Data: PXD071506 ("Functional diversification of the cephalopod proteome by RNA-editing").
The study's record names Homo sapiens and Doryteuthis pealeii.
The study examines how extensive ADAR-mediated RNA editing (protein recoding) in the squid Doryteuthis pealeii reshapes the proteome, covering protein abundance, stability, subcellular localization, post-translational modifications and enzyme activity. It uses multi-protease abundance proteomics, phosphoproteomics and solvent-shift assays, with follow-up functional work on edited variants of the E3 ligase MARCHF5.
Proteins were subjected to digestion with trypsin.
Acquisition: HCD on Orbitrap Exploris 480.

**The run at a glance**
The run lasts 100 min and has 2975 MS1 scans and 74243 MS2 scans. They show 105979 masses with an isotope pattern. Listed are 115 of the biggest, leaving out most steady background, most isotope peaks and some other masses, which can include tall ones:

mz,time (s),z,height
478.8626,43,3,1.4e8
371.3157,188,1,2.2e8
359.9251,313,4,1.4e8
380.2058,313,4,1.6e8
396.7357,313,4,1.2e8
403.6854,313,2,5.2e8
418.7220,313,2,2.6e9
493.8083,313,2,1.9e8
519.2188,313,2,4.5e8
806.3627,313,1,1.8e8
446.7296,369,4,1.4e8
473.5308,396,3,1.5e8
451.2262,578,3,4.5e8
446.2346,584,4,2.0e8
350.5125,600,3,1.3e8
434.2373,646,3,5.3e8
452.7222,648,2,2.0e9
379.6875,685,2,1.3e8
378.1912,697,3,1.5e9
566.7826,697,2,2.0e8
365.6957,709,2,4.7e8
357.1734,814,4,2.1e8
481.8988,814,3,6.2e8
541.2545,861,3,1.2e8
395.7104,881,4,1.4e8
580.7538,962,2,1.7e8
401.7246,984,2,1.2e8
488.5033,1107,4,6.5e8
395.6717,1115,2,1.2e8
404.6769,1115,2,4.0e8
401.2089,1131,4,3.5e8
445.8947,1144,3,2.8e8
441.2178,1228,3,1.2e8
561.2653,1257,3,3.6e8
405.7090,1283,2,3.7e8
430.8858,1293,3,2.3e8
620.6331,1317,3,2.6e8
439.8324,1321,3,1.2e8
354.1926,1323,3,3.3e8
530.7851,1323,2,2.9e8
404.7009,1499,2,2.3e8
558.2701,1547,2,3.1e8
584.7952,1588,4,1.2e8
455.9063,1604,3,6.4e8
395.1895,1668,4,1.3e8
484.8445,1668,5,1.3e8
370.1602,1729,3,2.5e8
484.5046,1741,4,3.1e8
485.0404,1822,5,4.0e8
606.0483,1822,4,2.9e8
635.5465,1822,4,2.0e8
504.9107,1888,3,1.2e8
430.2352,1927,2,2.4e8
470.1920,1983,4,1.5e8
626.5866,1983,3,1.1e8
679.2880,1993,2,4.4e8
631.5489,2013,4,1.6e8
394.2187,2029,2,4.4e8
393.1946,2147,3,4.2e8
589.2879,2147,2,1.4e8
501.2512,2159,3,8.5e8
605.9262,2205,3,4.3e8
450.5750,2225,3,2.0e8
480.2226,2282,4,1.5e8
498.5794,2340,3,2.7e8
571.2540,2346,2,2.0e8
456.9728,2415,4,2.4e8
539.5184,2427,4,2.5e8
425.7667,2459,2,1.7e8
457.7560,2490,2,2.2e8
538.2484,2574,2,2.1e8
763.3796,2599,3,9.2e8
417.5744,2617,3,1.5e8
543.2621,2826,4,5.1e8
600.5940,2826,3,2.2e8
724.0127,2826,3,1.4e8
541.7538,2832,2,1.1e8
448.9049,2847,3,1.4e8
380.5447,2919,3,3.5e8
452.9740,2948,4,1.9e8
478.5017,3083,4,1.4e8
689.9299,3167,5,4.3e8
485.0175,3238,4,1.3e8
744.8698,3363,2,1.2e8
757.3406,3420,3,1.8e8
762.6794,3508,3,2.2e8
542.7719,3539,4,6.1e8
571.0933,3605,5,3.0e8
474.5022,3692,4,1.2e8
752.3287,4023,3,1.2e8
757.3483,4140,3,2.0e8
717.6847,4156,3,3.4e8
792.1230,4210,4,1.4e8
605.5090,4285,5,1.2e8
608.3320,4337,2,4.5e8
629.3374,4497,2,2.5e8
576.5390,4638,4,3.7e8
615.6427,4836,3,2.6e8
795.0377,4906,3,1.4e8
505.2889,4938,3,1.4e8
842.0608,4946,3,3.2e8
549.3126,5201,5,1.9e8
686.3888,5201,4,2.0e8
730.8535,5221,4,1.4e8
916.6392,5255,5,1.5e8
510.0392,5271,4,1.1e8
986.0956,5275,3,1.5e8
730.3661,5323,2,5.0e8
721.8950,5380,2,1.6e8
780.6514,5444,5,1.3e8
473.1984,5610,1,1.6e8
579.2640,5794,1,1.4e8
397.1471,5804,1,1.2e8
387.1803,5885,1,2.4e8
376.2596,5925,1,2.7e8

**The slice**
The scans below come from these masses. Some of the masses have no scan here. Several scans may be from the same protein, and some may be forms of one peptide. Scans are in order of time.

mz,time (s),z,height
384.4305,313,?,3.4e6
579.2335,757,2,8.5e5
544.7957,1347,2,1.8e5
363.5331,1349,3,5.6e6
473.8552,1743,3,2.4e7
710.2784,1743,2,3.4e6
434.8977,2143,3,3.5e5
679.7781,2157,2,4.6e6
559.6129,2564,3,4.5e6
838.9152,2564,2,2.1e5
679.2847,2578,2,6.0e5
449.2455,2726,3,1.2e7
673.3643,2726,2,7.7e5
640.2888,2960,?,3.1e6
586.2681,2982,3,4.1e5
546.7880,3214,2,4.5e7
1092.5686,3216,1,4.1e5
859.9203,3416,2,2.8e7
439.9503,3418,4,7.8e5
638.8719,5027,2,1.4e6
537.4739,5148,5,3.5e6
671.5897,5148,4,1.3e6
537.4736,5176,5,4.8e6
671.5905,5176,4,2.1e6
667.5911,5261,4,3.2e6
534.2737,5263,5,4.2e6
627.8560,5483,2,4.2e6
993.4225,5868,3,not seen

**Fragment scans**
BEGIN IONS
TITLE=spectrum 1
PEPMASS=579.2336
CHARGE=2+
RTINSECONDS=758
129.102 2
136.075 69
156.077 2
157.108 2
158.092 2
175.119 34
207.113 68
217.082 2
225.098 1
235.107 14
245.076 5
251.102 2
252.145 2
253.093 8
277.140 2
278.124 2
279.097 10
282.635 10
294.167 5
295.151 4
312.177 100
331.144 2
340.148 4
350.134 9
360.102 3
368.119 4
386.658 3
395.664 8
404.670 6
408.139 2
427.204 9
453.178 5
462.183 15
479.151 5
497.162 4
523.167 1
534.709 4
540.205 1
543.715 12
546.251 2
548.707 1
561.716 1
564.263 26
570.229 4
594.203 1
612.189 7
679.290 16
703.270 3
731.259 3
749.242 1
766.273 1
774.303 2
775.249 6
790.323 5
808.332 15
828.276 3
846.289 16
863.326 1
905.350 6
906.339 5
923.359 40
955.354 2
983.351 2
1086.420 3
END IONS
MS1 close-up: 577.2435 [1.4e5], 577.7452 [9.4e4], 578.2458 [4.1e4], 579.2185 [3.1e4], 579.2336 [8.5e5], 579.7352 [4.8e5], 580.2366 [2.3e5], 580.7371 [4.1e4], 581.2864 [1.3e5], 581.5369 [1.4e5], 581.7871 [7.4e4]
Call: none found

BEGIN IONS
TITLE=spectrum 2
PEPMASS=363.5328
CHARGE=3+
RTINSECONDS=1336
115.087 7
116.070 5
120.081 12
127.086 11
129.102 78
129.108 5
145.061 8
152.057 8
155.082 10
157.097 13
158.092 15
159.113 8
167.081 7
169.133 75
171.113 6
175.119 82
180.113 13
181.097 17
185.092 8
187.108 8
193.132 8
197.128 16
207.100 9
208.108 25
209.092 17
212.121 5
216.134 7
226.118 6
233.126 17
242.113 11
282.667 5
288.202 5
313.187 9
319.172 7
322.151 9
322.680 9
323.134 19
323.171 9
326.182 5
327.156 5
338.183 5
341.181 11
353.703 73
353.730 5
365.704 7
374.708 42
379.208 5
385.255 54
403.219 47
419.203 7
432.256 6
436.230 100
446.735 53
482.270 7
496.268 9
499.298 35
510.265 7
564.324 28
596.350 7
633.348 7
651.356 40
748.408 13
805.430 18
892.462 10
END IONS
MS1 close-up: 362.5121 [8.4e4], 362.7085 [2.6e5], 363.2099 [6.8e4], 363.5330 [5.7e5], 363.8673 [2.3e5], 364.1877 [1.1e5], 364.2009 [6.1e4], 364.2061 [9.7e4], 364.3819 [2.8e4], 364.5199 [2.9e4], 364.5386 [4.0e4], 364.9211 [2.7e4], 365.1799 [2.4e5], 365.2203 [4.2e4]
Call: PVSGPSKGGFR (near certain, 99%)
Protein: Na+/K+ ATPase beta subunit (A4LAB0, Doryteuthis pealeii)
Peaks accounted for:
mz,ion
120.08,imm. F
127.09,internal GP-CO
145.06,internal SG
155.08,internal GP
157.10,internal PS-CO
158.09,y1-NH3
159.11,internal VS-CO
167.08,internal PS-H2O
169.13,a2
175.12,y1
185.09,internal PS
187.11,internal VS
197.13,b2
216.13,internal SK
242.11,internal SGP
282.67,y5 2+
313.19,a4
323.17,b4-H2O
326.18,y6 2+
341.18,b4
365.70,y7-H2O 2+
374.71,y7 2+
379.21,y3
403.22,y8 2+
419.20,y4-NH3
436.23,y4
446.74,y9 2+
496.27,y10 2+
564.32,y5
633.35,y6-H2O
651.36,y6
748.41,y7
805.43,y8
892.46,y9

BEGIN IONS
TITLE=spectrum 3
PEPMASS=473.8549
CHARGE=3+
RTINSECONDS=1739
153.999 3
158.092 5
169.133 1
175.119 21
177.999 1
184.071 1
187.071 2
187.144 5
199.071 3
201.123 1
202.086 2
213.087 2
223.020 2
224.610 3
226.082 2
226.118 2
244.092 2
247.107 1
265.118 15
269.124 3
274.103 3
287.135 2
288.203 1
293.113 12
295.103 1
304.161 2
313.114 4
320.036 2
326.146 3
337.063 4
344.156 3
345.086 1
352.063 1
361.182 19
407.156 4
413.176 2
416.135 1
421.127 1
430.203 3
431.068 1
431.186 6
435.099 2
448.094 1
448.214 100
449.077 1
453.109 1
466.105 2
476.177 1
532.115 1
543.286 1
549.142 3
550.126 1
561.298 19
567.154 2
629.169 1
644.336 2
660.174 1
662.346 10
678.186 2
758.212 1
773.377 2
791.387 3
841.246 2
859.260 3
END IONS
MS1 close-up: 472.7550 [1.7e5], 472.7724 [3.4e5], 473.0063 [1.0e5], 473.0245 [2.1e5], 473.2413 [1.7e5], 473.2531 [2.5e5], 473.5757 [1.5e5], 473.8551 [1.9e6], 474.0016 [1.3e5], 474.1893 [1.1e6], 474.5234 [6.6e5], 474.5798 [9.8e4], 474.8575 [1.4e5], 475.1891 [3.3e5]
Call: YENC(cys)ETISGER (very likely, 90%)
Protein: Na+/K+ ATPase beta subunit (A4LAB0, Doryteuthis pealeii)
Peaks accounted for:
mz,ion
158.09,y1-NH3
175.12,y1
187.07,internal GE
201.12,internal IS
224.61,y4 2+
226.08,internal EN-H2O
244.09,internal EN
265.12,a2
274.10,internal SGE
287.14,y2-NH3
293.11,b2
304.16,y2
337.06,internal NC(cys)
344.16,y3-NH3
352.06,internal C(cys)E
361.18,y3
407.16,b3
430.20,y4-H2O
431.19,y4-NH3
435.10,internal C(cys)ET-H2O
448.09,internal ENC(cys)-H2O
448.21,y4
453.11,internal C(cys)ET
466.11,internal ENC(cys)
543.29,y5-H2O
561.30,y5
567.15,internal NC(cys)ET
629.17,b4
644.34,y6-H2O
662.35,y6
758.21,b5
773.38,y7-H2O
791.39,y7
841.25,b6-H2O
859.26,b6

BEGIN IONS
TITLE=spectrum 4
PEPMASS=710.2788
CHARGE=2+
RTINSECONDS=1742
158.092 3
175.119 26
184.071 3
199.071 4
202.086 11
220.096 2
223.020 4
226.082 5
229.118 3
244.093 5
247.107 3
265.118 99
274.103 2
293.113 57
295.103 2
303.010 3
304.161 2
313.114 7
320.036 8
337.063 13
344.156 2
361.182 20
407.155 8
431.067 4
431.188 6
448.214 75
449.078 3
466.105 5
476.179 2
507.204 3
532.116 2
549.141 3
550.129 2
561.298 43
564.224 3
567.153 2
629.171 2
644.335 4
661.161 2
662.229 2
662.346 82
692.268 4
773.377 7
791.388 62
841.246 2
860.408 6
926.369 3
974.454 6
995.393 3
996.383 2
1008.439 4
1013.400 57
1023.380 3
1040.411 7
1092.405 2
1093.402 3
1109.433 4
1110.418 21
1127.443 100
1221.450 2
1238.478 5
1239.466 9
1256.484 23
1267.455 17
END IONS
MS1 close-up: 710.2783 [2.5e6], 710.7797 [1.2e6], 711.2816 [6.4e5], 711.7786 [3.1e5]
The same neutral mass as scan 3, in a different charge state and at about the same time. Shared peaks include scan 3's b4, y1, y2, y3, y4, y5, y6 and y7.
Call: YENC(cys)ETISGER (very likely, 90%)
Protein: Na+/K+ ATPase beta subunit (A4LAB0, Doryteuthis pealeii)
Peaks accounted for:
mz,ion
158.09,y1-NH3
175.12,y1
226.08,internal EN-H2O
244.09,internal EN
265.12,a2
274.10,internal SGE
293.11,b2
304.16,y2
337.06,internal NC(cys)
344.16,y3-NH3
361.18,y3
407.16,b3
431.19,y4-NH3
448.21,y4
466.11,internal ENC(cys)
507.20,y8 2+
561.30,y5
564.22,y9 2+
567.15,internal NC(cys)ET
629.17,b4
644.34,y6-H2O
662.35,y6
773.38,y7-H2O
791.39,y7
841.25,b6-H2O
995.39,y8-H2O
996.38,y8-NH3
1013.40,y8
1109.43,y9-H2O
1110.42,y9-NH3
1127.44,y9
1238.48,y10-H2O
1239.47,y10-NH3
1256.48,y10

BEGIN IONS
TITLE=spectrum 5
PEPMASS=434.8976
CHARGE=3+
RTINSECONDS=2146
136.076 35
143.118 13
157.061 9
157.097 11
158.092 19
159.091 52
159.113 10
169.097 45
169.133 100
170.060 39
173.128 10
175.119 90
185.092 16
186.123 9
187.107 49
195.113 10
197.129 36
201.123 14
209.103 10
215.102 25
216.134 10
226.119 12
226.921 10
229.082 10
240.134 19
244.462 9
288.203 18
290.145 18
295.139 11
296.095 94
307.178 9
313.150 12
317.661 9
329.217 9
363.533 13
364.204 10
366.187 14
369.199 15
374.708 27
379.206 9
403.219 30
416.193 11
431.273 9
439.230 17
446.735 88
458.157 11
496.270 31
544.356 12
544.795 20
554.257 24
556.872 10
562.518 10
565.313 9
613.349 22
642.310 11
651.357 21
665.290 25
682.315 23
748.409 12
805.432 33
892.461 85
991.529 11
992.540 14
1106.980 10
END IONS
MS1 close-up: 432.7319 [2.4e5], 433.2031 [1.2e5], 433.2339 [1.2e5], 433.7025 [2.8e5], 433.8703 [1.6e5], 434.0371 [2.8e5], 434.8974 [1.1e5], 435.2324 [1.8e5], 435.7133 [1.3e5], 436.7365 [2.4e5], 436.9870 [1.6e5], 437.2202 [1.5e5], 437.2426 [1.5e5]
Compared with scan 2, the neutral mass is about 214.09 Da heavier. Shared peaks include that scan's y6, y7, y7 2+, y8, y8 2+, y9, y9 2+ and y10 2+.
Call: VDPVSGPSKGGFR (near certain, 99%)
Protein: Na+/K+ ATPase beta subunit (A4LAB0, Doryteuthis pealeii)
Peaks accounted for:
mz,ion
158.09,y1-NH3
175.12,y1
187.11,a2
215.10,b2
363.53,y11 3+
374.71,y7 2+
379.21,y3
403.22,y8 2+
446.74,y9 2+
496.27,y10 2+
544.80,y11 2+
651.36,y6
748.41,y7
805.43,y8
892.46,y9
991.53,y10

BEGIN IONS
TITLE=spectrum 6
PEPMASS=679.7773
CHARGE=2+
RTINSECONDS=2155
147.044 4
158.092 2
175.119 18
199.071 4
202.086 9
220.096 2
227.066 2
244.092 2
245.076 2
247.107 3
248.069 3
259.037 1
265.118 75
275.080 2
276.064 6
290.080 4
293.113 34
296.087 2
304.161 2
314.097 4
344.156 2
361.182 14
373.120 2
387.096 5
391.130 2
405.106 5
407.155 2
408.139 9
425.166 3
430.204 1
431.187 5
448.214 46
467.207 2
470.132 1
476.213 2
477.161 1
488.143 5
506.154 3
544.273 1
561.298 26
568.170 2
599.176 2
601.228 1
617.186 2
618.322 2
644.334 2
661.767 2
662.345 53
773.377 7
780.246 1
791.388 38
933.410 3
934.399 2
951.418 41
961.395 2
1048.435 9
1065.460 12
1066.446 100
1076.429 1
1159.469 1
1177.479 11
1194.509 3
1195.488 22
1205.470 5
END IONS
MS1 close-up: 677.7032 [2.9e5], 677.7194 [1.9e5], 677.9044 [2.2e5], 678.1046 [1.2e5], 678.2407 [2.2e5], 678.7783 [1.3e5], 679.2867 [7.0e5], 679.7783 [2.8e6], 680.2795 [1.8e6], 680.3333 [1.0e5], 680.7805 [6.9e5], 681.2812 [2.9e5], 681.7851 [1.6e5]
Compared with scan 3, this peptide measures about 61.00 Da lighter. Recurring here: that scan's b2, y1, y2, y3, y4, y5, y6 and y7. Moved by the same mass: that scan's b4 to 568.17.
Call: YEN(deam)C(cam)ETISGER (near certain, 99%)
Protein: Na+/K+ ATPase beta subunit (A4LAB0, Doryteuthis pealeii)
Peaks accounted for:
mz,ion
158.09,y1-NH3
175.12,y1
227.07,internal EN(deam)-H2O
245.08,internal EN(deam)
248.07,internal N(deam)C(cam)-CO
265.12,a2
276.06,internal N(deam)C(cam)
290.08,internal C(cam)E
293.11,b2
304.16,y2
344.16,y3-NH3
361.18,y3
373.12,internal C(cam)ET-H2O
387.10,internal EN(deam)C(cam)-H2O
391.13,internal C(cam)ET
405.11,internal EN(deam)C(cam)
408.14,b3
430.20,y4-H2O
431.19,y4-NH3
448.21,y4
467.21,y8-H2O 2+
476.21,y8 2+
506.15,internal N(deam)C(cam)ET
544.27,y5-NH3
561.30,y5
568.17,b4
644.33,y6-H2O
662.35,y6
773.38,y7-H2O
780.25,b6-H2O
791.39,y7
933.41,y8-H2O
934.40,y8-NH3
951.42,y8
1048.44,y9-H2O
1066.45,y9
1177.48,y10-H2O
1195.49,y10

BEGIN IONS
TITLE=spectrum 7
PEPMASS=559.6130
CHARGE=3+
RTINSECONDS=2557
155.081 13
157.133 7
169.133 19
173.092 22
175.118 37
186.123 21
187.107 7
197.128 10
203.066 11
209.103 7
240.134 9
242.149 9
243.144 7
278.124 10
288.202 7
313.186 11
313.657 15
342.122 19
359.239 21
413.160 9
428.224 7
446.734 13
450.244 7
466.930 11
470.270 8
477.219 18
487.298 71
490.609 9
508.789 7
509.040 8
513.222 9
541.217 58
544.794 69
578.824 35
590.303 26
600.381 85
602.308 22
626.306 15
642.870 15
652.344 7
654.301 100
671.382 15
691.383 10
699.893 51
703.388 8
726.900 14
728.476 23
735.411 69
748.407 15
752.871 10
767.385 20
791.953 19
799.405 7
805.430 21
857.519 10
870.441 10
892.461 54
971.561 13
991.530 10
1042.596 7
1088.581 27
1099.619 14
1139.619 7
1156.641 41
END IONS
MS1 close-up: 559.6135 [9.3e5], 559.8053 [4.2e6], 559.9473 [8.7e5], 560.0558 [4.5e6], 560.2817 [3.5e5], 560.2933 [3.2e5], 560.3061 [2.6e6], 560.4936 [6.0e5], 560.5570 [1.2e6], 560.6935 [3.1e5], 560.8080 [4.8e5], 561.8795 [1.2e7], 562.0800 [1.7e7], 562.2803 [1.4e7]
Compared with scan 5, the neutral mass is about 374.15 Da heavier. Shared peaks include scan 5's y1, y7, y8, y9, y9 2+, y10 and y11 2+.
Call: ATSDVDPVSGPSKGGFR (near certain, 99%)
Protein: Na+/K+ ATPase beta subunit (A4LAB0, Doryteuthis pealeii)
Peaks accounted for:
mz,ion
155.08,b2-H2O
173.09,b2
175.12,y1
243.14,internal KGG
313.19,internal PSK
446.73,y9 2+
544.79,y11 2+
602.31,y12 2+
748.41,y7
752.87,y15 2+
805.43,y8
892.46,y9
991.53,y10
1088.58,y11

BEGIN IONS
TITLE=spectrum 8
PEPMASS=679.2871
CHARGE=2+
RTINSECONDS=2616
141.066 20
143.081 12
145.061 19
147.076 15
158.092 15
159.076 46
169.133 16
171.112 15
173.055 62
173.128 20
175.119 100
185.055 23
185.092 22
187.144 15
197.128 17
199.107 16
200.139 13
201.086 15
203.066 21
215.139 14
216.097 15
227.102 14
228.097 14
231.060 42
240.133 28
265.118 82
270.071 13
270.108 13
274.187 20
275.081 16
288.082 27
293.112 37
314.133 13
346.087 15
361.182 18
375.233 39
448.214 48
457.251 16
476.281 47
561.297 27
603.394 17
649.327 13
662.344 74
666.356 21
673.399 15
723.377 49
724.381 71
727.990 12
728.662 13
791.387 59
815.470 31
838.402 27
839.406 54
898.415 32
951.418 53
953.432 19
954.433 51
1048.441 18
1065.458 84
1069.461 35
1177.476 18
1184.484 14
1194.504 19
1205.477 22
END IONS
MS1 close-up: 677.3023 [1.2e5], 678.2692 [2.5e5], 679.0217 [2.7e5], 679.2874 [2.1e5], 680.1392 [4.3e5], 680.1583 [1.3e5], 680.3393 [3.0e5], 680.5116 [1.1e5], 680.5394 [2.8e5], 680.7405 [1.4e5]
Against scan 6, this peptide measures about 0.98 Da lighter. The peaks in common include scan 6's b2, y1, y3, y4, y5, y6, y7 and y8. Moved by the same mass: that scan's y9 to 1065.46, y10 to 1194.50.
Call: YENC(cam)ETISGER (near certain, 99%)
Protein: Na+/K+ ATPase beta subunit (A4LAB0, Doryteuthis pealeii)
Peaks accounted for:
mz,ion
158.09,y1-NH3
175.12,y1
265.12,a2
293.11,b2
361.18,y3
448.21,y4
561.30,y5
662.34,y6
791.39,y7
951.42,y8
1048.44,y9-NH3
1065.46,y9
1177.48,y10-NH3
1194.50,y10

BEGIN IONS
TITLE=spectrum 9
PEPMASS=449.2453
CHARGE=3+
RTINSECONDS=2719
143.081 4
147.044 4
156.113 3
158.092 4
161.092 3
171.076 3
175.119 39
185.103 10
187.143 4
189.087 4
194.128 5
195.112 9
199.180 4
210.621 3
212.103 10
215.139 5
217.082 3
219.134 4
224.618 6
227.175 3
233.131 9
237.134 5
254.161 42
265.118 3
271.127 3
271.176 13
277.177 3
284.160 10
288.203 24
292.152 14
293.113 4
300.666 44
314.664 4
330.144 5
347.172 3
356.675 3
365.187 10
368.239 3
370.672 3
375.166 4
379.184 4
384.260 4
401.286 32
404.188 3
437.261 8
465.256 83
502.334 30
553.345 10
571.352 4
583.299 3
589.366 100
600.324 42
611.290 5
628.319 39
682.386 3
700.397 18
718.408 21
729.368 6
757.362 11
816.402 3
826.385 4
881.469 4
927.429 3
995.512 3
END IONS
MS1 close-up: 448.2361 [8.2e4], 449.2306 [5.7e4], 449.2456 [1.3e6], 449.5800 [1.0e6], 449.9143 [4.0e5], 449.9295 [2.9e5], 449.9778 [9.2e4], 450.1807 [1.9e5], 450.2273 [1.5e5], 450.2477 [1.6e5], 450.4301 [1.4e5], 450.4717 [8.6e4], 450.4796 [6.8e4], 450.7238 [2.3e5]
Call: PRPNYESTLIR (near certain, 99%)
Protein: Na+/K+ ATPase beta subunit (A4LAB0, Doryteuthis pealeii)
Peaks accounted for:
mz,ion
158.09,y1-NH3
161.09,internal ST-CO
171.08,internal ST-H2O
175.12,y1
187.14,internal TL-CO
189.09,internal ST
199.18,internal LI-CO
212.10,internal PN
215.14,internal TL
217.08,internal ES
224.62,b4-NH3 2+
227.18,internal LI
233.13,b4 2+
237.13,b2-NH3
254.16,b2
265.12,internal YE-CO
271.18,y2-NH3
288.20,y2
293.11,internal YE
314.66,b5 2+
370.67,b6-NH3 2+
375.17,internal PNY
379.18,b6 2+
384.26,y3-NH3
401.29,y3
437.26,a4
465.26,b4
502.33,y4
571.35,y5-H2O
589.37,y5
600.32,a5
611.29,b5-NH3
628.32,b5
700.40,y6-H2O
718.41,y6
729.37,a6
757.36,b6
826.39,b7-H2O
881.47,y7
927.43,b8-H2O
995.51,y8

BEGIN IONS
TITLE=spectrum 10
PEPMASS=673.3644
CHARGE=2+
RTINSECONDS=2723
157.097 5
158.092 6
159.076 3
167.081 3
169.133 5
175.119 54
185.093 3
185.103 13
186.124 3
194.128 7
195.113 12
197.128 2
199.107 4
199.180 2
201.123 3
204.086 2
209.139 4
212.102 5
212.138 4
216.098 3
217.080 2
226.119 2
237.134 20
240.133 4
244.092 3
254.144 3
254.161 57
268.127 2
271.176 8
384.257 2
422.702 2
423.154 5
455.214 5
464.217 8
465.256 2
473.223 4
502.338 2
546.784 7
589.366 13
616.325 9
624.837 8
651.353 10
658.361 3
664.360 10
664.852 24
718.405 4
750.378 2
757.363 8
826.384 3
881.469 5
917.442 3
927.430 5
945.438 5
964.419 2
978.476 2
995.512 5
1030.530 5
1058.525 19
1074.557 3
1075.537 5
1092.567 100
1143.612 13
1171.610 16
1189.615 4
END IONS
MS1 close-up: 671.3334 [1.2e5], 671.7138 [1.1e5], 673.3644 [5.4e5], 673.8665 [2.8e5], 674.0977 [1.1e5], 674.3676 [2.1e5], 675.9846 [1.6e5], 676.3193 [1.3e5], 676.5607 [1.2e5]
The same neutral mass as scan 9, at another charge and at about the same time. Shared peaks include scan 9's b4, b6, y1, y4, y5, y6, y7 and y8.
Call: PRPNYESTLIR (near certain, 99%)
Protein: Na+/K+ ATPase beta subunit (A4LAB0, Doryteuthis pealeii)
Peaks accounted for:
mz,ion
158.09,y1-NH3
175.12,y1
212.10,internal PN
217.08,internal ES
237.13,b2-NH3
254.16,b2
271.18,y2-NH3
384.26,y3-NH3
422.70,b7 2+
464.22,b8-H2O 2+
465.26,b4
473.22,b8 2+
502.34,y4
546.78,y9 2+
589.37,y5
616.33,y10-NH3 2+
624.84,y10 2+
664.36,precursor-H2O 2+
664.85,precursor-NH3 2+
718.41,y6
757.36,b6
826.38,b7-H2O
881.47,y7
917.44,a8
927.43,b8-H2O
945.44,b8
995.51,y8
1030.53,a9
1058.53,b9
1074.56,y9-H2O
1075.54,y9-NH3
1092.57,y9
1143.61,a10
1171.61,b10

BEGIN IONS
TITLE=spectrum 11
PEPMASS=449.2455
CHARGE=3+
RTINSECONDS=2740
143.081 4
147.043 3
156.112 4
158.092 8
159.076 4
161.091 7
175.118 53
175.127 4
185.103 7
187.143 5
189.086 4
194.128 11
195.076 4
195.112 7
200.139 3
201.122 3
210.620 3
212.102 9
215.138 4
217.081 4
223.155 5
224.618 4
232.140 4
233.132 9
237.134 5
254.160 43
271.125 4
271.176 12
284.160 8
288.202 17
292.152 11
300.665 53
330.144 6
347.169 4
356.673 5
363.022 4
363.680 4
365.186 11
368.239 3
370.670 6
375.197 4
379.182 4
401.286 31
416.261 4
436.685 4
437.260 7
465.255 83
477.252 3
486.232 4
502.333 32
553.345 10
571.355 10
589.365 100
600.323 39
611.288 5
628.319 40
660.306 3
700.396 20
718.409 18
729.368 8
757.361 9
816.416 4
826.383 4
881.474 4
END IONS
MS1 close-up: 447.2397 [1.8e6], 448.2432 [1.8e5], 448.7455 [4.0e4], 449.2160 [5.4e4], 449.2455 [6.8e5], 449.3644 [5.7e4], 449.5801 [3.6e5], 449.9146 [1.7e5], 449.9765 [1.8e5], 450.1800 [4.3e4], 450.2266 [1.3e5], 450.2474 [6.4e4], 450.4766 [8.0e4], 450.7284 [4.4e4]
The same neutral mass as scan 10, at another charge and at about the same time. Shared peaks include that scan's b2, b4, b6, y1, y4, y5, y6 and y7.
Call: PRPNYESTLIR (near certain, 99%)
Protein: Na+/K+ ATPase beta subunit (A4LAB0, Doryteuthis pealeii)
Peaks accounted for:
mz,ion
158.09,y1-NH3
161.09,internal ST-CO
175.12,y1
187.14,internal TL-CO
189.09,internal ST
212.10,internal PN
215.14,internal TL
217.08,internal ES
224.62,b4-NH3 2+
233.13,b4 2+
237.13,b2-NH3
254.16,b2
271.18,y2-NH3
288.20,y2
370.67,b6-NH3 2+
379.18,b6 2+
401.29,y3
437.26,a4
465.26,b4
502.33,y4
571.36,y5-H2O
589.37,y5
600.32,a5
611.29,b5-NH3
628.32,b5
700.40,y6-H2O
718.41,y6
729.37,a6
757.36,b6
826.38,b7-H2O
881.47,y7

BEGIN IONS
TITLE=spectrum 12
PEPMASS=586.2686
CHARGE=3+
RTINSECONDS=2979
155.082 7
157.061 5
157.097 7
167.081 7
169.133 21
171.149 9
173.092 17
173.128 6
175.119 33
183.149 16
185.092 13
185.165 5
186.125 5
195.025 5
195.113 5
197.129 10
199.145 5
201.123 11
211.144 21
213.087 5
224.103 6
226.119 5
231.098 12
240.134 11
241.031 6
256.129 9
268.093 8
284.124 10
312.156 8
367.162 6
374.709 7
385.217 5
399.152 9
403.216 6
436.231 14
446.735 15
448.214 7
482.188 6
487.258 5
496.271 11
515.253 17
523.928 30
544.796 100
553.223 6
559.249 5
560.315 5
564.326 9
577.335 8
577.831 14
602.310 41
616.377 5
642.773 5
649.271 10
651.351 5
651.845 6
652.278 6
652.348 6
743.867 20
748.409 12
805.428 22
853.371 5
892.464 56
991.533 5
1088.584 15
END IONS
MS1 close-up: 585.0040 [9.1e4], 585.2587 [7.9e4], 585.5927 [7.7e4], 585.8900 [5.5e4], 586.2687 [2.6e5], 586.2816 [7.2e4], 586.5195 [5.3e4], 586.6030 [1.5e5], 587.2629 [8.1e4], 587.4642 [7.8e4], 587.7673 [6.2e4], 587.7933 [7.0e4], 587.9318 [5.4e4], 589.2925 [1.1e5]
Against scan 7, the neutral mass is about 79.97 Da heavier. Recurring here: that scan's y7, y8, y9, y9 2+, y10, y11, y11 2+ and y12 2+.
Call: ATS(ph)DVDPVSGPSKGGFR (near certain, 98%)
Protein: Na+/K+ ATPase beta subunit (A4LAB0, Doryteuthis pealeii)
Peaks accounted for:
mz,ion
155.08,b2-H2O
157.10,internal PS-CO
167.08,internal PS-H2O
169.13,internal PV-CO
173.09,b2
175.12,y1
185.09,internal PS
186.13,internal KG
197.13,internal PV
213.09,internal DP
312.16,internal VDP
374.71,y7 2+
403.22,y8 2+
436.23,y4
446.74,y9 2+
496.27,y10 2+
544.80,y11 2+
564.33,y5
602.31,y12 2+
651.35,y6
651.85,y13 2+
652.28,b13-H2O 2+
652.35,y13 2+ iso1
743.87,y15-H3PO4 2+
748.41,y7
805.43,y8
892.46,y9
991.53,y10
1088.58,y11

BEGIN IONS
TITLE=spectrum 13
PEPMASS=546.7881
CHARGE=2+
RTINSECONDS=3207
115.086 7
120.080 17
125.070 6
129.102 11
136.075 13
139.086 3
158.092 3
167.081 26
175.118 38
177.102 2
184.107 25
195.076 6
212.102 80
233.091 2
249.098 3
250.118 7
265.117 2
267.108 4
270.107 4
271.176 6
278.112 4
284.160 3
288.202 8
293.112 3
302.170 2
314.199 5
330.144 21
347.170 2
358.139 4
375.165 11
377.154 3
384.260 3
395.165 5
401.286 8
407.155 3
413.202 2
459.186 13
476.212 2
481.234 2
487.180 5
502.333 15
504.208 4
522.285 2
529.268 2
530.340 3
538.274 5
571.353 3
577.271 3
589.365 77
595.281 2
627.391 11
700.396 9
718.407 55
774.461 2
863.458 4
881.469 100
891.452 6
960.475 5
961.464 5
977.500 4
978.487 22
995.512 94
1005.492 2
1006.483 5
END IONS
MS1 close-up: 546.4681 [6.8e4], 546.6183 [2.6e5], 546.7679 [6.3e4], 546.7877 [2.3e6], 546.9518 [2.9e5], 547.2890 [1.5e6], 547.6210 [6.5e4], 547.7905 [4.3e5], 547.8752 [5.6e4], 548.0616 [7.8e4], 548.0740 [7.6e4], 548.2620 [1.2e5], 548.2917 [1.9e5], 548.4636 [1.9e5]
Relative to scan 9, this peptide measures about 253.15 Da lighter. The peaks in common include scan 9's y1, y2, y3, y4, y5, y6, y7 and y8. Moved by the same mass: that scan's b4 to 212.10 (b2 here), b5 to 375.17 (b3 here), b6 to 504.21 (b4 here).
Call: PNYESTLIR (near certain, 99%)
Protein: Na+/K+ ATPase beta subunit (A4LAB0, Doryteuthis pealeii)
Peaks accounted for:
mz,ion
136.08,imm. Y
158.09,y1-NH3
175.12,y1
184.11,a2
195.08,b2-NH3
212.10,b2
250.12,internal NY-CO
265.12,internal YE-CO
271.18,y2-NH3
278.11,internal NY
284.16,internal STL-H2O
288.20,y2
293.11,internal YE
302.17,internal STL
347.17,a3
358.14,b3-NH3
375.17,b3
384.26,y3-NH3
401.29,y3
407.16,internal NYE
476.21,a4
487.18,b4-NH3
502.33,y4
504.21,b4
538.27,precursor-NH3 2+
571.35,y5-H2O
589.37,y5
700.40,y6-H2O
718.41,y6
863.46,y7-H2O
881.47,y7
977.50,y8-H2O
978.49,y8-NH3
995.51,y8

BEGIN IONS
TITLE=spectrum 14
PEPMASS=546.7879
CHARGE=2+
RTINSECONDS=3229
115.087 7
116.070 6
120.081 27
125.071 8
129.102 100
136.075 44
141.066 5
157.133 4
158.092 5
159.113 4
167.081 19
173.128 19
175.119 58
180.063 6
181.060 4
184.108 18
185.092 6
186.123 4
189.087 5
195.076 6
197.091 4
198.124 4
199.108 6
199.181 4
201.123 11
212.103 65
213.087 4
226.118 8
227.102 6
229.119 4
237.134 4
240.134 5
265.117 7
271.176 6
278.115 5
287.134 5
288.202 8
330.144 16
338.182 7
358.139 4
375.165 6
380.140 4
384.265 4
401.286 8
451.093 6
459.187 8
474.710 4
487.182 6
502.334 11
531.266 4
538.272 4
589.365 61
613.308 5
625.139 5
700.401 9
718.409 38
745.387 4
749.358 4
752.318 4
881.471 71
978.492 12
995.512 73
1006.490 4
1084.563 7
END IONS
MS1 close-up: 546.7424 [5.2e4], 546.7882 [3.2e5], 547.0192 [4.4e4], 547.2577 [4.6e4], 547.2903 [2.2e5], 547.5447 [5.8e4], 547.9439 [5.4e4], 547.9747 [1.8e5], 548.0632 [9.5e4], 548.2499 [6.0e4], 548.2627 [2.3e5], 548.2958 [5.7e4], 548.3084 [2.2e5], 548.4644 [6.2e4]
Same precursor as scan 13 and at about the same time. Shared peaks include scan 13's y1, y2, y3, y4, y5, y6, y7 and y8.
Call: PNYESTLIR (near certain, 99%)
Protein: Na+/K+ ATPase beta subunit (A4LAB0, Doryteuthis pealeii)
Peaks accounted for:
mz,ion
136.08,imm. Y
158.09,y1-NH3
175.12,y1
184.11,a2
189.09,internal ST
195.08,b2-NH3
212.10,b2
271.18,y2-NH3
278.12,internal NY
288.20,y2
358.14,b3-NH3
375.17,b3
401.29,y3
487.18,b4-NH3
502.33,y4
538.27,precursor-NH3 2+
589.37,y5
700.40,y6-H2O
718.41,y6
881.47,y7
978.49,y8-NH3
995.51,y8

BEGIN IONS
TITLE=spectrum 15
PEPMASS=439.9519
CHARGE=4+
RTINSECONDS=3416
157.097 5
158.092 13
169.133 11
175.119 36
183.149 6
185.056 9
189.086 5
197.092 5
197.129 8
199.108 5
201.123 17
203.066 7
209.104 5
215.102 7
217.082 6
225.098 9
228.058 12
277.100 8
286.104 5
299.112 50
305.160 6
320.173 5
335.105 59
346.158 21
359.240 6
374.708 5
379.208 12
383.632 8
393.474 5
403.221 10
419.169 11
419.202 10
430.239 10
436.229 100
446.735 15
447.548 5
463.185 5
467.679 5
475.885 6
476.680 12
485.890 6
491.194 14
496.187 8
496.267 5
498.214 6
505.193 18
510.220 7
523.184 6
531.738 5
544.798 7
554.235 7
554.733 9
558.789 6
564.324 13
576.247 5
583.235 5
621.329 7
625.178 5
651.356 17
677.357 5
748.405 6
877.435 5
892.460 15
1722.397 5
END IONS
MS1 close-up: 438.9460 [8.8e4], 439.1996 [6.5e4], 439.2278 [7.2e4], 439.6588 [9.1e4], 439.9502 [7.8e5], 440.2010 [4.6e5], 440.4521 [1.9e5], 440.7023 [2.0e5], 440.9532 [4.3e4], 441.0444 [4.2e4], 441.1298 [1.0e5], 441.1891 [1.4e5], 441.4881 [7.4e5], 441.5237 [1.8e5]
The same neutral mass as scan 12, in a different charge state, but 7 min later. Shared peaks include that scan's y6, y7, y7 2+, y8 2+, y9, y9 2+, y10 2+ and y11 2+.
Call: ATS(ph)DVDPVSGPSKGGFR (toss-up, 60%); or AT(ph)SDVDPVSGPSKGGFR (toss-up, 40%)
The doubt is over which residue is modified.
Protein: Na+/K+ ATPase beta subunit (A4LAB0, Doryteuthis pealeii)
Peaks accounted for, taking the likeliest candidate:
mz,ion
158.09,y1-NH3
175.12,y1
305.16,y2-NH3
374.71,y7 2+
379.21,y3
403.22,y8 2+
419.20,y4-NH3
436.23,y4
446.74,y9 2+
496.27,y10 2+
544.80,y11 2+
564.32,y5
651.36,y6
748.41,y7
892.46,y9

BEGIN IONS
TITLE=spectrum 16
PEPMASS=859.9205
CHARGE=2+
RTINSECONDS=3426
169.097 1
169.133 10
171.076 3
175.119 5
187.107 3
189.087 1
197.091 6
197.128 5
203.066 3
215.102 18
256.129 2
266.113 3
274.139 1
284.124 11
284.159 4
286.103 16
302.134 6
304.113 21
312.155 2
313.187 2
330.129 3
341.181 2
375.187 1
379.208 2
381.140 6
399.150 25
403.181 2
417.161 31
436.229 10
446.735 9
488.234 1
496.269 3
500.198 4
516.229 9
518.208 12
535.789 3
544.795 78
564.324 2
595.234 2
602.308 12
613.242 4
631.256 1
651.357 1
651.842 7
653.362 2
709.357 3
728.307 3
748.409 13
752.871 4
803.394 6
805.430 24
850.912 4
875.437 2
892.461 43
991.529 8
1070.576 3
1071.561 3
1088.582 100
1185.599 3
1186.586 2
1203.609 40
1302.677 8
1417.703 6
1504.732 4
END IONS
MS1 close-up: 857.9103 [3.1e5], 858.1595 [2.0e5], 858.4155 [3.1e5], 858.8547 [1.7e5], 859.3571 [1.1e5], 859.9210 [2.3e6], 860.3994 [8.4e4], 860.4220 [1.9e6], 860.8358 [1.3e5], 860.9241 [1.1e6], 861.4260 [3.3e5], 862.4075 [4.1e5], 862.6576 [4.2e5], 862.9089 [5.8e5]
Relative to scan 7, the neutral mass is about 42.01 Da heavier. The peaks in common include that scan's y8, y9, y9 2+, y10, y11, y11 2+, y12 2+ and y15 2+. Shifted by that mass: that scan's b2 to 215.10.
Call: (ac)-ATSDVDPVSGPSKGGFR (near certain, 99%)
Protein: Na+/K+ ATPase beta subunit (A4LAB0, Doryteuthis pealeii)
Peaks accounted for:
mz,ion
169.13,internal PV-CO
171.08,internal TS-H2O
175.12,y1
187.11,a2
189.09,internal TS
197.09,b2-H2O
197.13,internal PV
203.07,internal SD
215.10,b2
274.14,a3
284.12,b3-H2O
284.16,internal PVS
286.10,internal TSD-H2O
302.13,b3
304.11,internal TSD
312.16,internal VDP
313.19,internal PSK
330.13,internal DVD
341.18,internal PVSG
379.21,y3
399.15,b4-H2O
403.18,internal TSDV
417.16,b4
436.23,y4
446.74,y9 2+
488.23,a5
496.27,y10 2+
516.23,b5
535.79,y11-H2O 2+
544.80,y11 2+
564.32,y5
602.31,y12 2+
613.24,b6-H2O
631.26,b6
651.36,y6
651.84,y13 2+
709.36,y14 2+
728.31,b7
748.41,y7
752.87,y15 2+
803.39,y16 2+
805.43,y8
850.91,precursor-H2O 2+
875.44,y9-NH3
892.46,y9
991.53,y10
1070.58,y11-H2O
1071.56,y11-NH3
1088.58,y11
1185.60,y12-H2O
1186.59,y12-NH3
1203.61,y12
1302.68,y13
1417.70,y14
1504.73,y15

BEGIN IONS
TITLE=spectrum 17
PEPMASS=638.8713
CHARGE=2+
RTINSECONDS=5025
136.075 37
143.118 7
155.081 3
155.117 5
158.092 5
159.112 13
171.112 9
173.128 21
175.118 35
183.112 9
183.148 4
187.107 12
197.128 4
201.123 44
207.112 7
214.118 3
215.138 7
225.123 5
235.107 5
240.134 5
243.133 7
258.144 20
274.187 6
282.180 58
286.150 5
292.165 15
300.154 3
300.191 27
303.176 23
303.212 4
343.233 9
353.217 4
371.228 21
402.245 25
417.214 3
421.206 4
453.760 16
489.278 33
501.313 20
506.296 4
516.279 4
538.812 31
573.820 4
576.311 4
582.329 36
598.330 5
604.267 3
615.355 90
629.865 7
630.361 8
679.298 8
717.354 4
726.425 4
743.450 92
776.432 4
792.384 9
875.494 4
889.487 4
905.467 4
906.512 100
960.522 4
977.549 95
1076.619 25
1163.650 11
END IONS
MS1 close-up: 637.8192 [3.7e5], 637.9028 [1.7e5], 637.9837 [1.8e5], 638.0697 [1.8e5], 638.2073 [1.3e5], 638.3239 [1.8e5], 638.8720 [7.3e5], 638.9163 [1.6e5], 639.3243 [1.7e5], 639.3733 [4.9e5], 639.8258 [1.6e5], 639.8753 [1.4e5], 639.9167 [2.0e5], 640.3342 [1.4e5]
Call: LSVAYKNVVGAR (near certain, 99%)
Protein: 14-3-3 protein eta (YWHAH, Q04917, Homo sapiens) (or a close relative)
Peaks accounted for:
mz,ion
136.08,imm. Y
143.12,internal VA-CO
158.09,y1-NH3
159.11,internal SV-CO
171.11,internal VA
173.13,a2
175.12,y1
183.11,b2-H2O
187.11,internal SV
201.12,b2
207.11,internal AY-CO
214.12,internal NV
235.11,internal AY
240.13,internal SVA-H2O
258.14,internal SVA
282.18,b3-H2O
286.15,y3-NH3
292.17,internal YK
300.19,b3
303.18,y3
343.23,a4
353.22,b4-H2O
371.23,b4
402.25,y4
421.21,internal SVAY
453.76,y8 2+
489.28,y9 2+
501.31,y5
516.28,b5-H2O
538.81,y10 2+
573.82,y11-NH3 2+
582.33,y11 2+
598.33,y6-NH3
615.36,y6
629.87,precursor-H2O 2+
630.36,precursor-NH3 2+
726.43,y7-NH3
743.45,y7
776.43,b7
875.49,b8
889.49,y8-NH3
906.51,y8
960.52,y9-NH3
977.55,y9
1076.62,y10
1163.65,y11

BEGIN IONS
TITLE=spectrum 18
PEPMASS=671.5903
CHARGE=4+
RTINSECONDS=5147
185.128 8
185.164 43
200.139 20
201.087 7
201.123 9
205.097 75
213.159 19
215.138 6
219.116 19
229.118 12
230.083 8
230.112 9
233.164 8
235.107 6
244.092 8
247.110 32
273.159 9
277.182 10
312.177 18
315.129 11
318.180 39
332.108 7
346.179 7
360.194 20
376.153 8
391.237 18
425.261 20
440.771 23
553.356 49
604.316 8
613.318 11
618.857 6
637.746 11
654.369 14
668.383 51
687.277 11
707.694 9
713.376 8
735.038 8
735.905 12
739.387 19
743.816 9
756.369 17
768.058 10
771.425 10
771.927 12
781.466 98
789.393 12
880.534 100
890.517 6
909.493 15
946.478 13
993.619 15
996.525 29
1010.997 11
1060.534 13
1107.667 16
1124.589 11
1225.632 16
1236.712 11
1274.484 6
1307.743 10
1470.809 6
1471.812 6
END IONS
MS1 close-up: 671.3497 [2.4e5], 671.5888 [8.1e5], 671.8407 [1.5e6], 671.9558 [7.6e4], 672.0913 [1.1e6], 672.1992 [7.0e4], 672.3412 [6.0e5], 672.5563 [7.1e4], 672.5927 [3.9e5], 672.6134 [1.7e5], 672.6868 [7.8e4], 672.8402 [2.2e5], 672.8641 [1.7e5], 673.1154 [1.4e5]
Call: GFLVM(ox)VEC(cys)KAYAENIVIDKLHR (very likely, 90%)
Protein: Na+/K+ ATPase beta subunit (A4LAB0, Doryteuthis pealeii)
Peaks accounted for:
mz,ion
185.16,internal LV-CO
200.14,internal KA
201.09,internal AE
201.12,internal VE-CO
205.10,b2
213.16,internal LV
219.12,internal VM(ox)-CO
229.12,internal VE
235.11,internal AY
244.09,internal EN
247.11,internal VM(ox)
277.18,y4 2+
312.18,y2
315.13,internal AEN
318.18,b3
346.18,internal VM(ox)V
360.19,internal LVM(ox)
376.15,internal M(ox)VE
391.24,y6 2+
425.26,y3
440.77,y7 2+
553.36,y4
618.86,y10 2+
654.37,y11 2+
668.38,y5
735.91,y12 2+
756.37,y18 3+
771.43,y13 2+
771.93,y13 2+ iso1
781.47,y6
789.39,y19 3+
880.53,y7
946.48,y15 2+
993.62,y8
1011.00,y16 2+
1060.53,y17 2+
1107.67,y9
1236.71,y10
1307.74,y11
1470.81,y12
1471.81,y12 iso1

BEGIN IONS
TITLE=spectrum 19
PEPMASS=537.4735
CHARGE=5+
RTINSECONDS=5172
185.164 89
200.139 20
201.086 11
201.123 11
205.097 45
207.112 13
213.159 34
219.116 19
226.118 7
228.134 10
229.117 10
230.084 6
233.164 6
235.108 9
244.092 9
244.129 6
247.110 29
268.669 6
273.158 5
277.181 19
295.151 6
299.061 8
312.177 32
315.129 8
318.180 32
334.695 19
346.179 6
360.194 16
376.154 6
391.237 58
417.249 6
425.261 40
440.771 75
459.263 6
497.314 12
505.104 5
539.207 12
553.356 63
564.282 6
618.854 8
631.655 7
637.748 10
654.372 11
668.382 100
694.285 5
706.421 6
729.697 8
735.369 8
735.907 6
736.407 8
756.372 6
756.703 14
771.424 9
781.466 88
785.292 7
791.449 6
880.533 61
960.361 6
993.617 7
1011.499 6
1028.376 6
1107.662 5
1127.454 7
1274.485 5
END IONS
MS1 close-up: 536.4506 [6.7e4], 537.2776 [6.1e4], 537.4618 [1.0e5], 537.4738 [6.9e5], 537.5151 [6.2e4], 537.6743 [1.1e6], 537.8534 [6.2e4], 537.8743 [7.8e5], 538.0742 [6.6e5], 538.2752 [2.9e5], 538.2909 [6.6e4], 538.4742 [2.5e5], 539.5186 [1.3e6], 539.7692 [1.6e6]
Same neutral mass as scan 18, in a different charge state and at about the same time. The peaks in common include that scan's y7 2+, y8, y9, y10 2+, y11 2+, y12 2+, y13 2+ and y18 3+.
Call: GFLVM(ox)VEC(cys)KAYAENIVIDKLHR (very likely, 85%)
Protein: Na+/K+ ATPase beta subunit (A4LAB0, Doryteuthis pealeii)
Peaks accounted for:
mz,ion
185.16,internal LV-CO
200.14,internal KA
201.09,internal AE
201.12,internal VE-CO
205.10,b2
207.11,internal AY-CO
213.16,internal LV
219.12,internal VM(ox)-CO
228.13,internal NI
229.12,internal VE
235.11,internal AY
244.09,internal EN
244.13,internal DK
247.11,internal VM(ox)
268.67,y4-NH3 2+
277.18,y4 2+
295.15,y2-NH3
312.18,y2
315.13,internal AEN
318.18,b3
334.70,y5 2+
346.18,internal VM(ox)V
360.19,internal LVM(ox)
376.15,internal M(ox)VE
391.24,y6 2+
417.25,b4
425.26,y3
440.77,y7 2+
459.26,internal LVM(ox)V
497.31,y8 2+
553.36,y4
564.28,b5
618.85,y10 2+
654.37,y11 2+
668.38,y5
735.91,y12 2+
736.41,y12 2+ iso1
756.37,y18 3+
756.70,y18 3+ iso1
771.42,y13 2+
781.47,y6
880.53,y7
993.62,y8
1107.66,y9

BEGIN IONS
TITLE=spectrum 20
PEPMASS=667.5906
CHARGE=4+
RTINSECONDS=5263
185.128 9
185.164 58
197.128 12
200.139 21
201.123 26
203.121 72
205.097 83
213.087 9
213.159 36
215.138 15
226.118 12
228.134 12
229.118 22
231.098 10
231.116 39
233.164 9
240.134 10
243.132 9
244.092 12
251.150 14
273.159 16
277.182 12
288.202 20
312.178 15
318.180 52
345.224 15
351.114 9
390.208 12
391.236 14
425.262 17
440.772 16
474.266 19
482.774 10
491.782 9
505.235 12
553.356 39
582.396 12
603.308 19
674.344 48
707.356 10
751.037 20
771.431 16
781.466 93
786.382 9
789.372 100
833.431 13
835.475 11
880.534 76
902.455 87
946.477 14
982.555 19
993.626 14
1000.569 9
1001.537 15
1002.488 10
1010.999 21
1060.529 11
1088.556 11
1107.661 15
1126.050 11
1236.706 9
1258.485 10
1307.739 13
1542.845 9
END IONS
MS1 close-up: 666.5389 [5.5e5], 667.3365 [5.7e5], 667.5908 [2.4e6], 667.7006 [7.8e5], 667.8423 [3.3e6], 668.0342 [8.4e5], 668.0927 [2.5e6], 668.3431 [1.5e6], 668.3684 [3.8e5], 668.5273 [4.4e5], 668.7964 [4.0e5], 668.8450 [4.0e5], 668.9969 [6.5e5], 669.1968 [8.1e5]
Against scan 19, the neutral mass is about 16.00 Da lighter. The peaks in common include that scan's y4 2+, y6, y6 2+, y7, y7 2+, y8, y9 and y13 2+. Moved by the same mass, divided by the ion's charge: scan 19's y18 3+ to 751.04.
Call: GFLVMVEC(cys)KAYAENIVIDKLHR (very likely, 90%)
Protein: Na+/K+ ATPase beta subunit (A4LAB0, Doryteuthis pealeii)
Peaks accounted for:
mz,ion
185.16,internal LV-CO
200.14,internal KA
201.12,internal VE-CO
203.12,internal VM-CO
205.10,b2
213.16,internal LV
228.13,internal NI
229.12,internal VE
231.12,internal VM
244.09,internal EN
251.15,internal LH
277.18,y4 2+
312.18,y2
318.18,b3
351.11,internal C(cys)K
391.24,y6 2+
425.26,y3
440.77,y7 2+
553.36,y4
707.36,y17 3+
751.04,y18 3+
771.43,y13 2+
781.47,y6
835.48,y14 2+
880.53,y7
946.48,y15 2+
993.63,y8
1002.49,y16-NH3 2+
1011.00,y16 2+
1060.53,y17 2+
1107.66,y9
1126.05,y18 2+
1236.71,y10
1307.74,y11

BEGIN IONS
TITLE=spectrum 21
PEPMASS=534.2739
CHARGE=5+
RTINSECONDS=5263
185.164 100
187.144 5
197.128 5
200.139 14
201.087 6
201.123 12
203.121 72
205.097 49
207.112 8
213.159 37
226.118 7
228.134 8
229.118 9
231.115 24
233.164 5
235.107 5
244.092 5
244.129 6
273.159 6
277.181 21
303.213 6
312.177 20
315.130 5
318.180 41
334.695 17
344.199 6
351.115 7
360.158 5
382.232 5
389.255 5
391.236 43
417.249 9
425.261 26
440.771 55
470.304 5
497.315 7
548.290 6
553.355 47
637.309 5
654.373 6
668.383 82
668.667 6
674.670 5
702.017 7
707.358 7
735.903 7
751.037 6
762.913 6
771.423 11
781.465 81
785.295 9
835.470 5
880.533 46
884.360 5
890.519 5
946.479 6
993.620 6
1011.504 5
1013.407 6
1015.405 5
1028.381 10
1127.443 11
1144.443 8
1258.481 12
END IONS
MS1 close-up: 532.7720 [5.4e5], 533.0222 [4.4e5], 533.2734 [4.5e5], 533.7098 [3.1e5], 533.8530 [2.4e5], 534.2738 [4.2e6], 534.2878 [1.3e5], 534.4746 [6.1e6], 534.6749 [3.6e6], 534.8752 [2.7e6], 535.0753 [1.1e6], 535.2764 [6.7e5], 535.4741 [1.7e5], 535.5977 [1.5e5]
The same neutral mass as scan 20, in a different charge state and at about the same time. Shared peaks include that scan's y7, y7 2+, y8, y13 2+, y14 2+, y15 2+, y17 3+ and y18 3+.
Call: GFLVMVEC(cys)KAYAENIVIDKLHR (very likely, 90%)
Protein: Na+/K+ ATPase beta subunit (A4LAB0, Doryteuthis pealeii)
Peaks accounted for:
mz,ion
185.16,internal LV-CO
200.14,internal KA
201.09,internal AE
201.12,internal VE-CO
203.12,internal VM-CO
205.10,b2
207.11,internal AY-CO
213.16,internal LV
228.13,internal NI
229.12,internal VE
231.12,internal VM
235.11,internal AY
244.09,internal EN
244.13,internal DK
277.18,y4 2+
312.18,y2
315.13,internal AEN
318.18,b3
334.70,y5 2+
344.20,internal LVM
351.12,internal C(cys)K
360.16,internal MVE
382.23,y6-H2O 2+
389.26,a4
391.24,y6 2+
417.25,b4
425.26,y3
440.77,y7 2+
497.32,y8 2+
548.29,b5
553.36,y4
654.37,y11 2+
668.38,y5
707.36,y17 3+
735.90,y12 2+
751.04,y18 3+
762.91,y13-NH3 2+
771.42,y13 2+
781.47,y6
835.47,y14 2+
880.53,y7
946.48,y15 2+
993.62,y8

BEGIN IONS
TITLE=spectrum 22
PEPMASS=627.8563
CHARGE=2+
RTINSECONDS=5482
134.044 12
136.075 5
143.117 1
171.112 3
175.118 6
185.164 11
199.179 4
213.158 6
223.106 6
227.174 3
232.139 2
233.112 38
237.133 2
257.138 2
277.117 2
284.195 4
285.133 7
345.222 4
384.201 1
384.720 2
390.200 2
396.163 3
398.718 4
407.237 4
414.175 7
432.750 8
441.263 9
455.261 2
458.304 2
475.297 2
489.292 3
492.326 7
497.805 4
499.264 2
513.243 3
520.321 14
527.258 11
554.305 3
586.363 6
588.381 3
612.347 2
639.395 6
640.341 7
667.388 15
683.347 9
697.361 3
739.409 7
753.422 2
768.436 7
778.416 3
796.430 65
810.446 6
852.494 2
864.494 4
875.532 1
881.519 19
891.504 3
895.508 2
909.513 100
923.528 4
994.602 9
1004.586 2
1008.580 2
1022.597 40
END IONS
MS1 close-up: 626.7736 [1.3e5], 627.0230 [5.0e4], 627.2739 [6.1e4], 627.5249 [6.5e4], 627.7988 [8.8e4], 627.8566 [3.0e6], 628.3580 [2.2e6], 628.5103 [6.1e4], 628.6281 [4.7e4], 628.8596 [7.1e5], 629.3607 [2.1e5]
Call: LGLVHFELLVD (near certain, 99%)
Protein: Na+/K+ ATPase beta subunit (A4LAB0, Doryteuthis pealeii)
Peaks accounted for:
mz,ion
134.04,y1
143.12,a2
171.11,b2
185.16,internal LV-CO
199.18,internal LL-CO
213.16,internal LV
227.17,internal LL
233.11,y2
237.13,internal VH
257.14,internal HF-CO
277.12,internal FE
284.20,b3
285.13,internal HF
384.20,internal VHF
390.20,internal FEL
396.16,internal HFE-H2O
398.72,b7 2+
407.24,internal GLVH
414.18,internal HFE
441.26,y4-H2O
455.26,b8 2+
492.33,a5
513.24,internal VHFE
520.32,b5
527.26,internal HFEL
639.40,a6
667.39,b6
768.44,a7
778.42,b7-H2O
796.43,b7
881.52,a8
891.50,b8-H2O
909.51,b8
994.60,a9
1004.59,b9-H2O
1022.60,b9

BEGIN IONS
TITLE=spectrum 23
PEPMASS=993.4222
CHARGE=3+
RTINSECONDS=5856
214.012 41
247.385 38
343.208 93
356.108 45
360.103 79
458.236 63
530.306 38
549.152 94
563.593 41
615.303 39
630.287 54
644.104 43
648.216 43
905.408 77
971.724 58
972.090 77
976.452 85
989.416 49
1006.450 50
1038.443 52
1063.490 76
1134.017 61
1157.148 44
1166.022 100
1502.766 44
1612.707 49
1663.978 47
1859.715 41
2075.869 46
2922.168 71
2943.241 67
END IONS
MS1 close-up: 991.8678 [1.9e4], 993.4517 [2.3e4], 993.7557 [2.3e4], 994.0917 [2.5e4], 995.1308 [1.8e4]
Call: no confident match

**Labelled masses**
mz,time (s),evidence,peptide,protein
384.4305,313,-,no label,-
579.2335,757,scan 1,no label,-
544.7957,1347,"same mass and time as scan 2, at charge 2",PVSGPSKGGFR,Na+/K+ ATPase beta subunit (A4LAB0)
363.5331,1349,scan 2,PVSGPSKGGFR,Na+/K+ ATPase beta subunit (A4LAB0)
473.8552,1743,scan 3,YENC(cys)ETISGER,Na+/K+ ATPase beta subunit (A4LAB0)
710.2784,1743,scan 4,YENC(cys)ETISGER,Na+/K+ ATPase beta subunit (A4LAB0)
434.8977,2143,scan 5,VDPVSGPSKGGFR,Na+/K+ ATPase beta subunit (A4LAB0)
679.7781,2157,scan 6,YEN(deam)C(cam)ETISGER,Na+/K+ ATPase beta subunit (A4LAB0)
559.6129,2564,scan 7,ATSDVDPVSGPSKGGFR,Na+/K+ ATPase beta subunit (A4LAB0)
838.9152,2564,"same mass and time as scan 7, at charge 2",ATSDVDPVSGPSKGGFR,Na+/K+ ATPase beta subunit (A4LAB0)
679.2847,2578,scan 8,YENC(cam)ETISGER,Na+/K+ ATPase beta subunit (A4LAB0)
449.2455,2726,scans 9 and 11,PRPNYESTLIR,Na+/K+ ATPase beta subunit (A4LAB0)
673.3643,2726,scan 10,PRPNYESTLIR,Na+/K+ ATPase beta subunit (A4LAB0)
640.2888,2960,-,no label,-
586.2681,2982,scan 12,ATS(ph)DVDPVSGPSKGGFR,Na+/K+ ATPase beta subunit (A4LAB0)
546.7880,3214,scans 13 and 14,PNYESTLIR,Na+/K+ ATPase beta subunit (A4LAB0)
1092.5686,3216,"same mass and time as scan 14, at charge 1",PNYESTLIR,Na+/K+ ATPase beta subunit (A4LAB0)
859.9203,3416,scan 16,(ac)-ATSDVDPVSGPSKGGFR,Na+/K+ ATPase beta subunit (A4LAB0)
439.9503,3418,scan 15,ATS(ph)DVDPVSGPSKGGFR (site uncertain),Na+/K+ ATPase beta subunit (A4LAB0)
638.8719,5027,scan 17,LSVAYKNVVGAR,YWHAH (or a close relative)
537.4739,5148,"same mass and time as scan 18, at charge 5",GFLVM(ox)VEC(cys)KAYAENIVIDKLHR,Na+/K+ ATPase beta subunit (A4LAB0)
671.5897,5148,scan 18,GFLVM(ox)VEC(cys)KAYAENIVIDKLHR,Na+/K+ ATPase beta subunit (A4LAB0)
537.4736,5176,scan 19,GFLVM(ox)VEC(cys)KAYAENIVIDKLHR,Na+/K+ ATPase beta subunit (A4LAB0)
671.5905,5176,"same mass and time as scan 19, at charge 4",GFLVM(ox)VEC(cys)KAYAENIVIDKLHR,Na+/K+ ATPase beta subunit (A4LAB0)
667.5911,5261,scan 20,GFLVMVEC(cys)KAYAENIVIDKLHR,Na+/K+ ATPase beta subunit (A4LAB0)
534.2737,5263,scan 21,GFLVMVEC(cys)KAYAENIVIDKLHR,Na+/K+ ATPase beta subunit (A4LAB0)
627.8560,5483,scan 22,LGLVHFELLVD,Na+/K+ ATPase beta subunit (A4LAB0)
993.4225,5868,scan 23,no label,-

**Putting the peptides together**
- Scans 2, 3, 4, 5, 6, 7, 8, 9, 10, 11, 12, 13, 14, 15, 16, 18, 19, 20, 21 and 22: 8 peptides of Na+/K+ ATPase beta subunit (A4LAB0, Doryteuthis pealeii). These scans cover residues 2-18, 97-107, 138-148 and 269-301 of its 301 residues.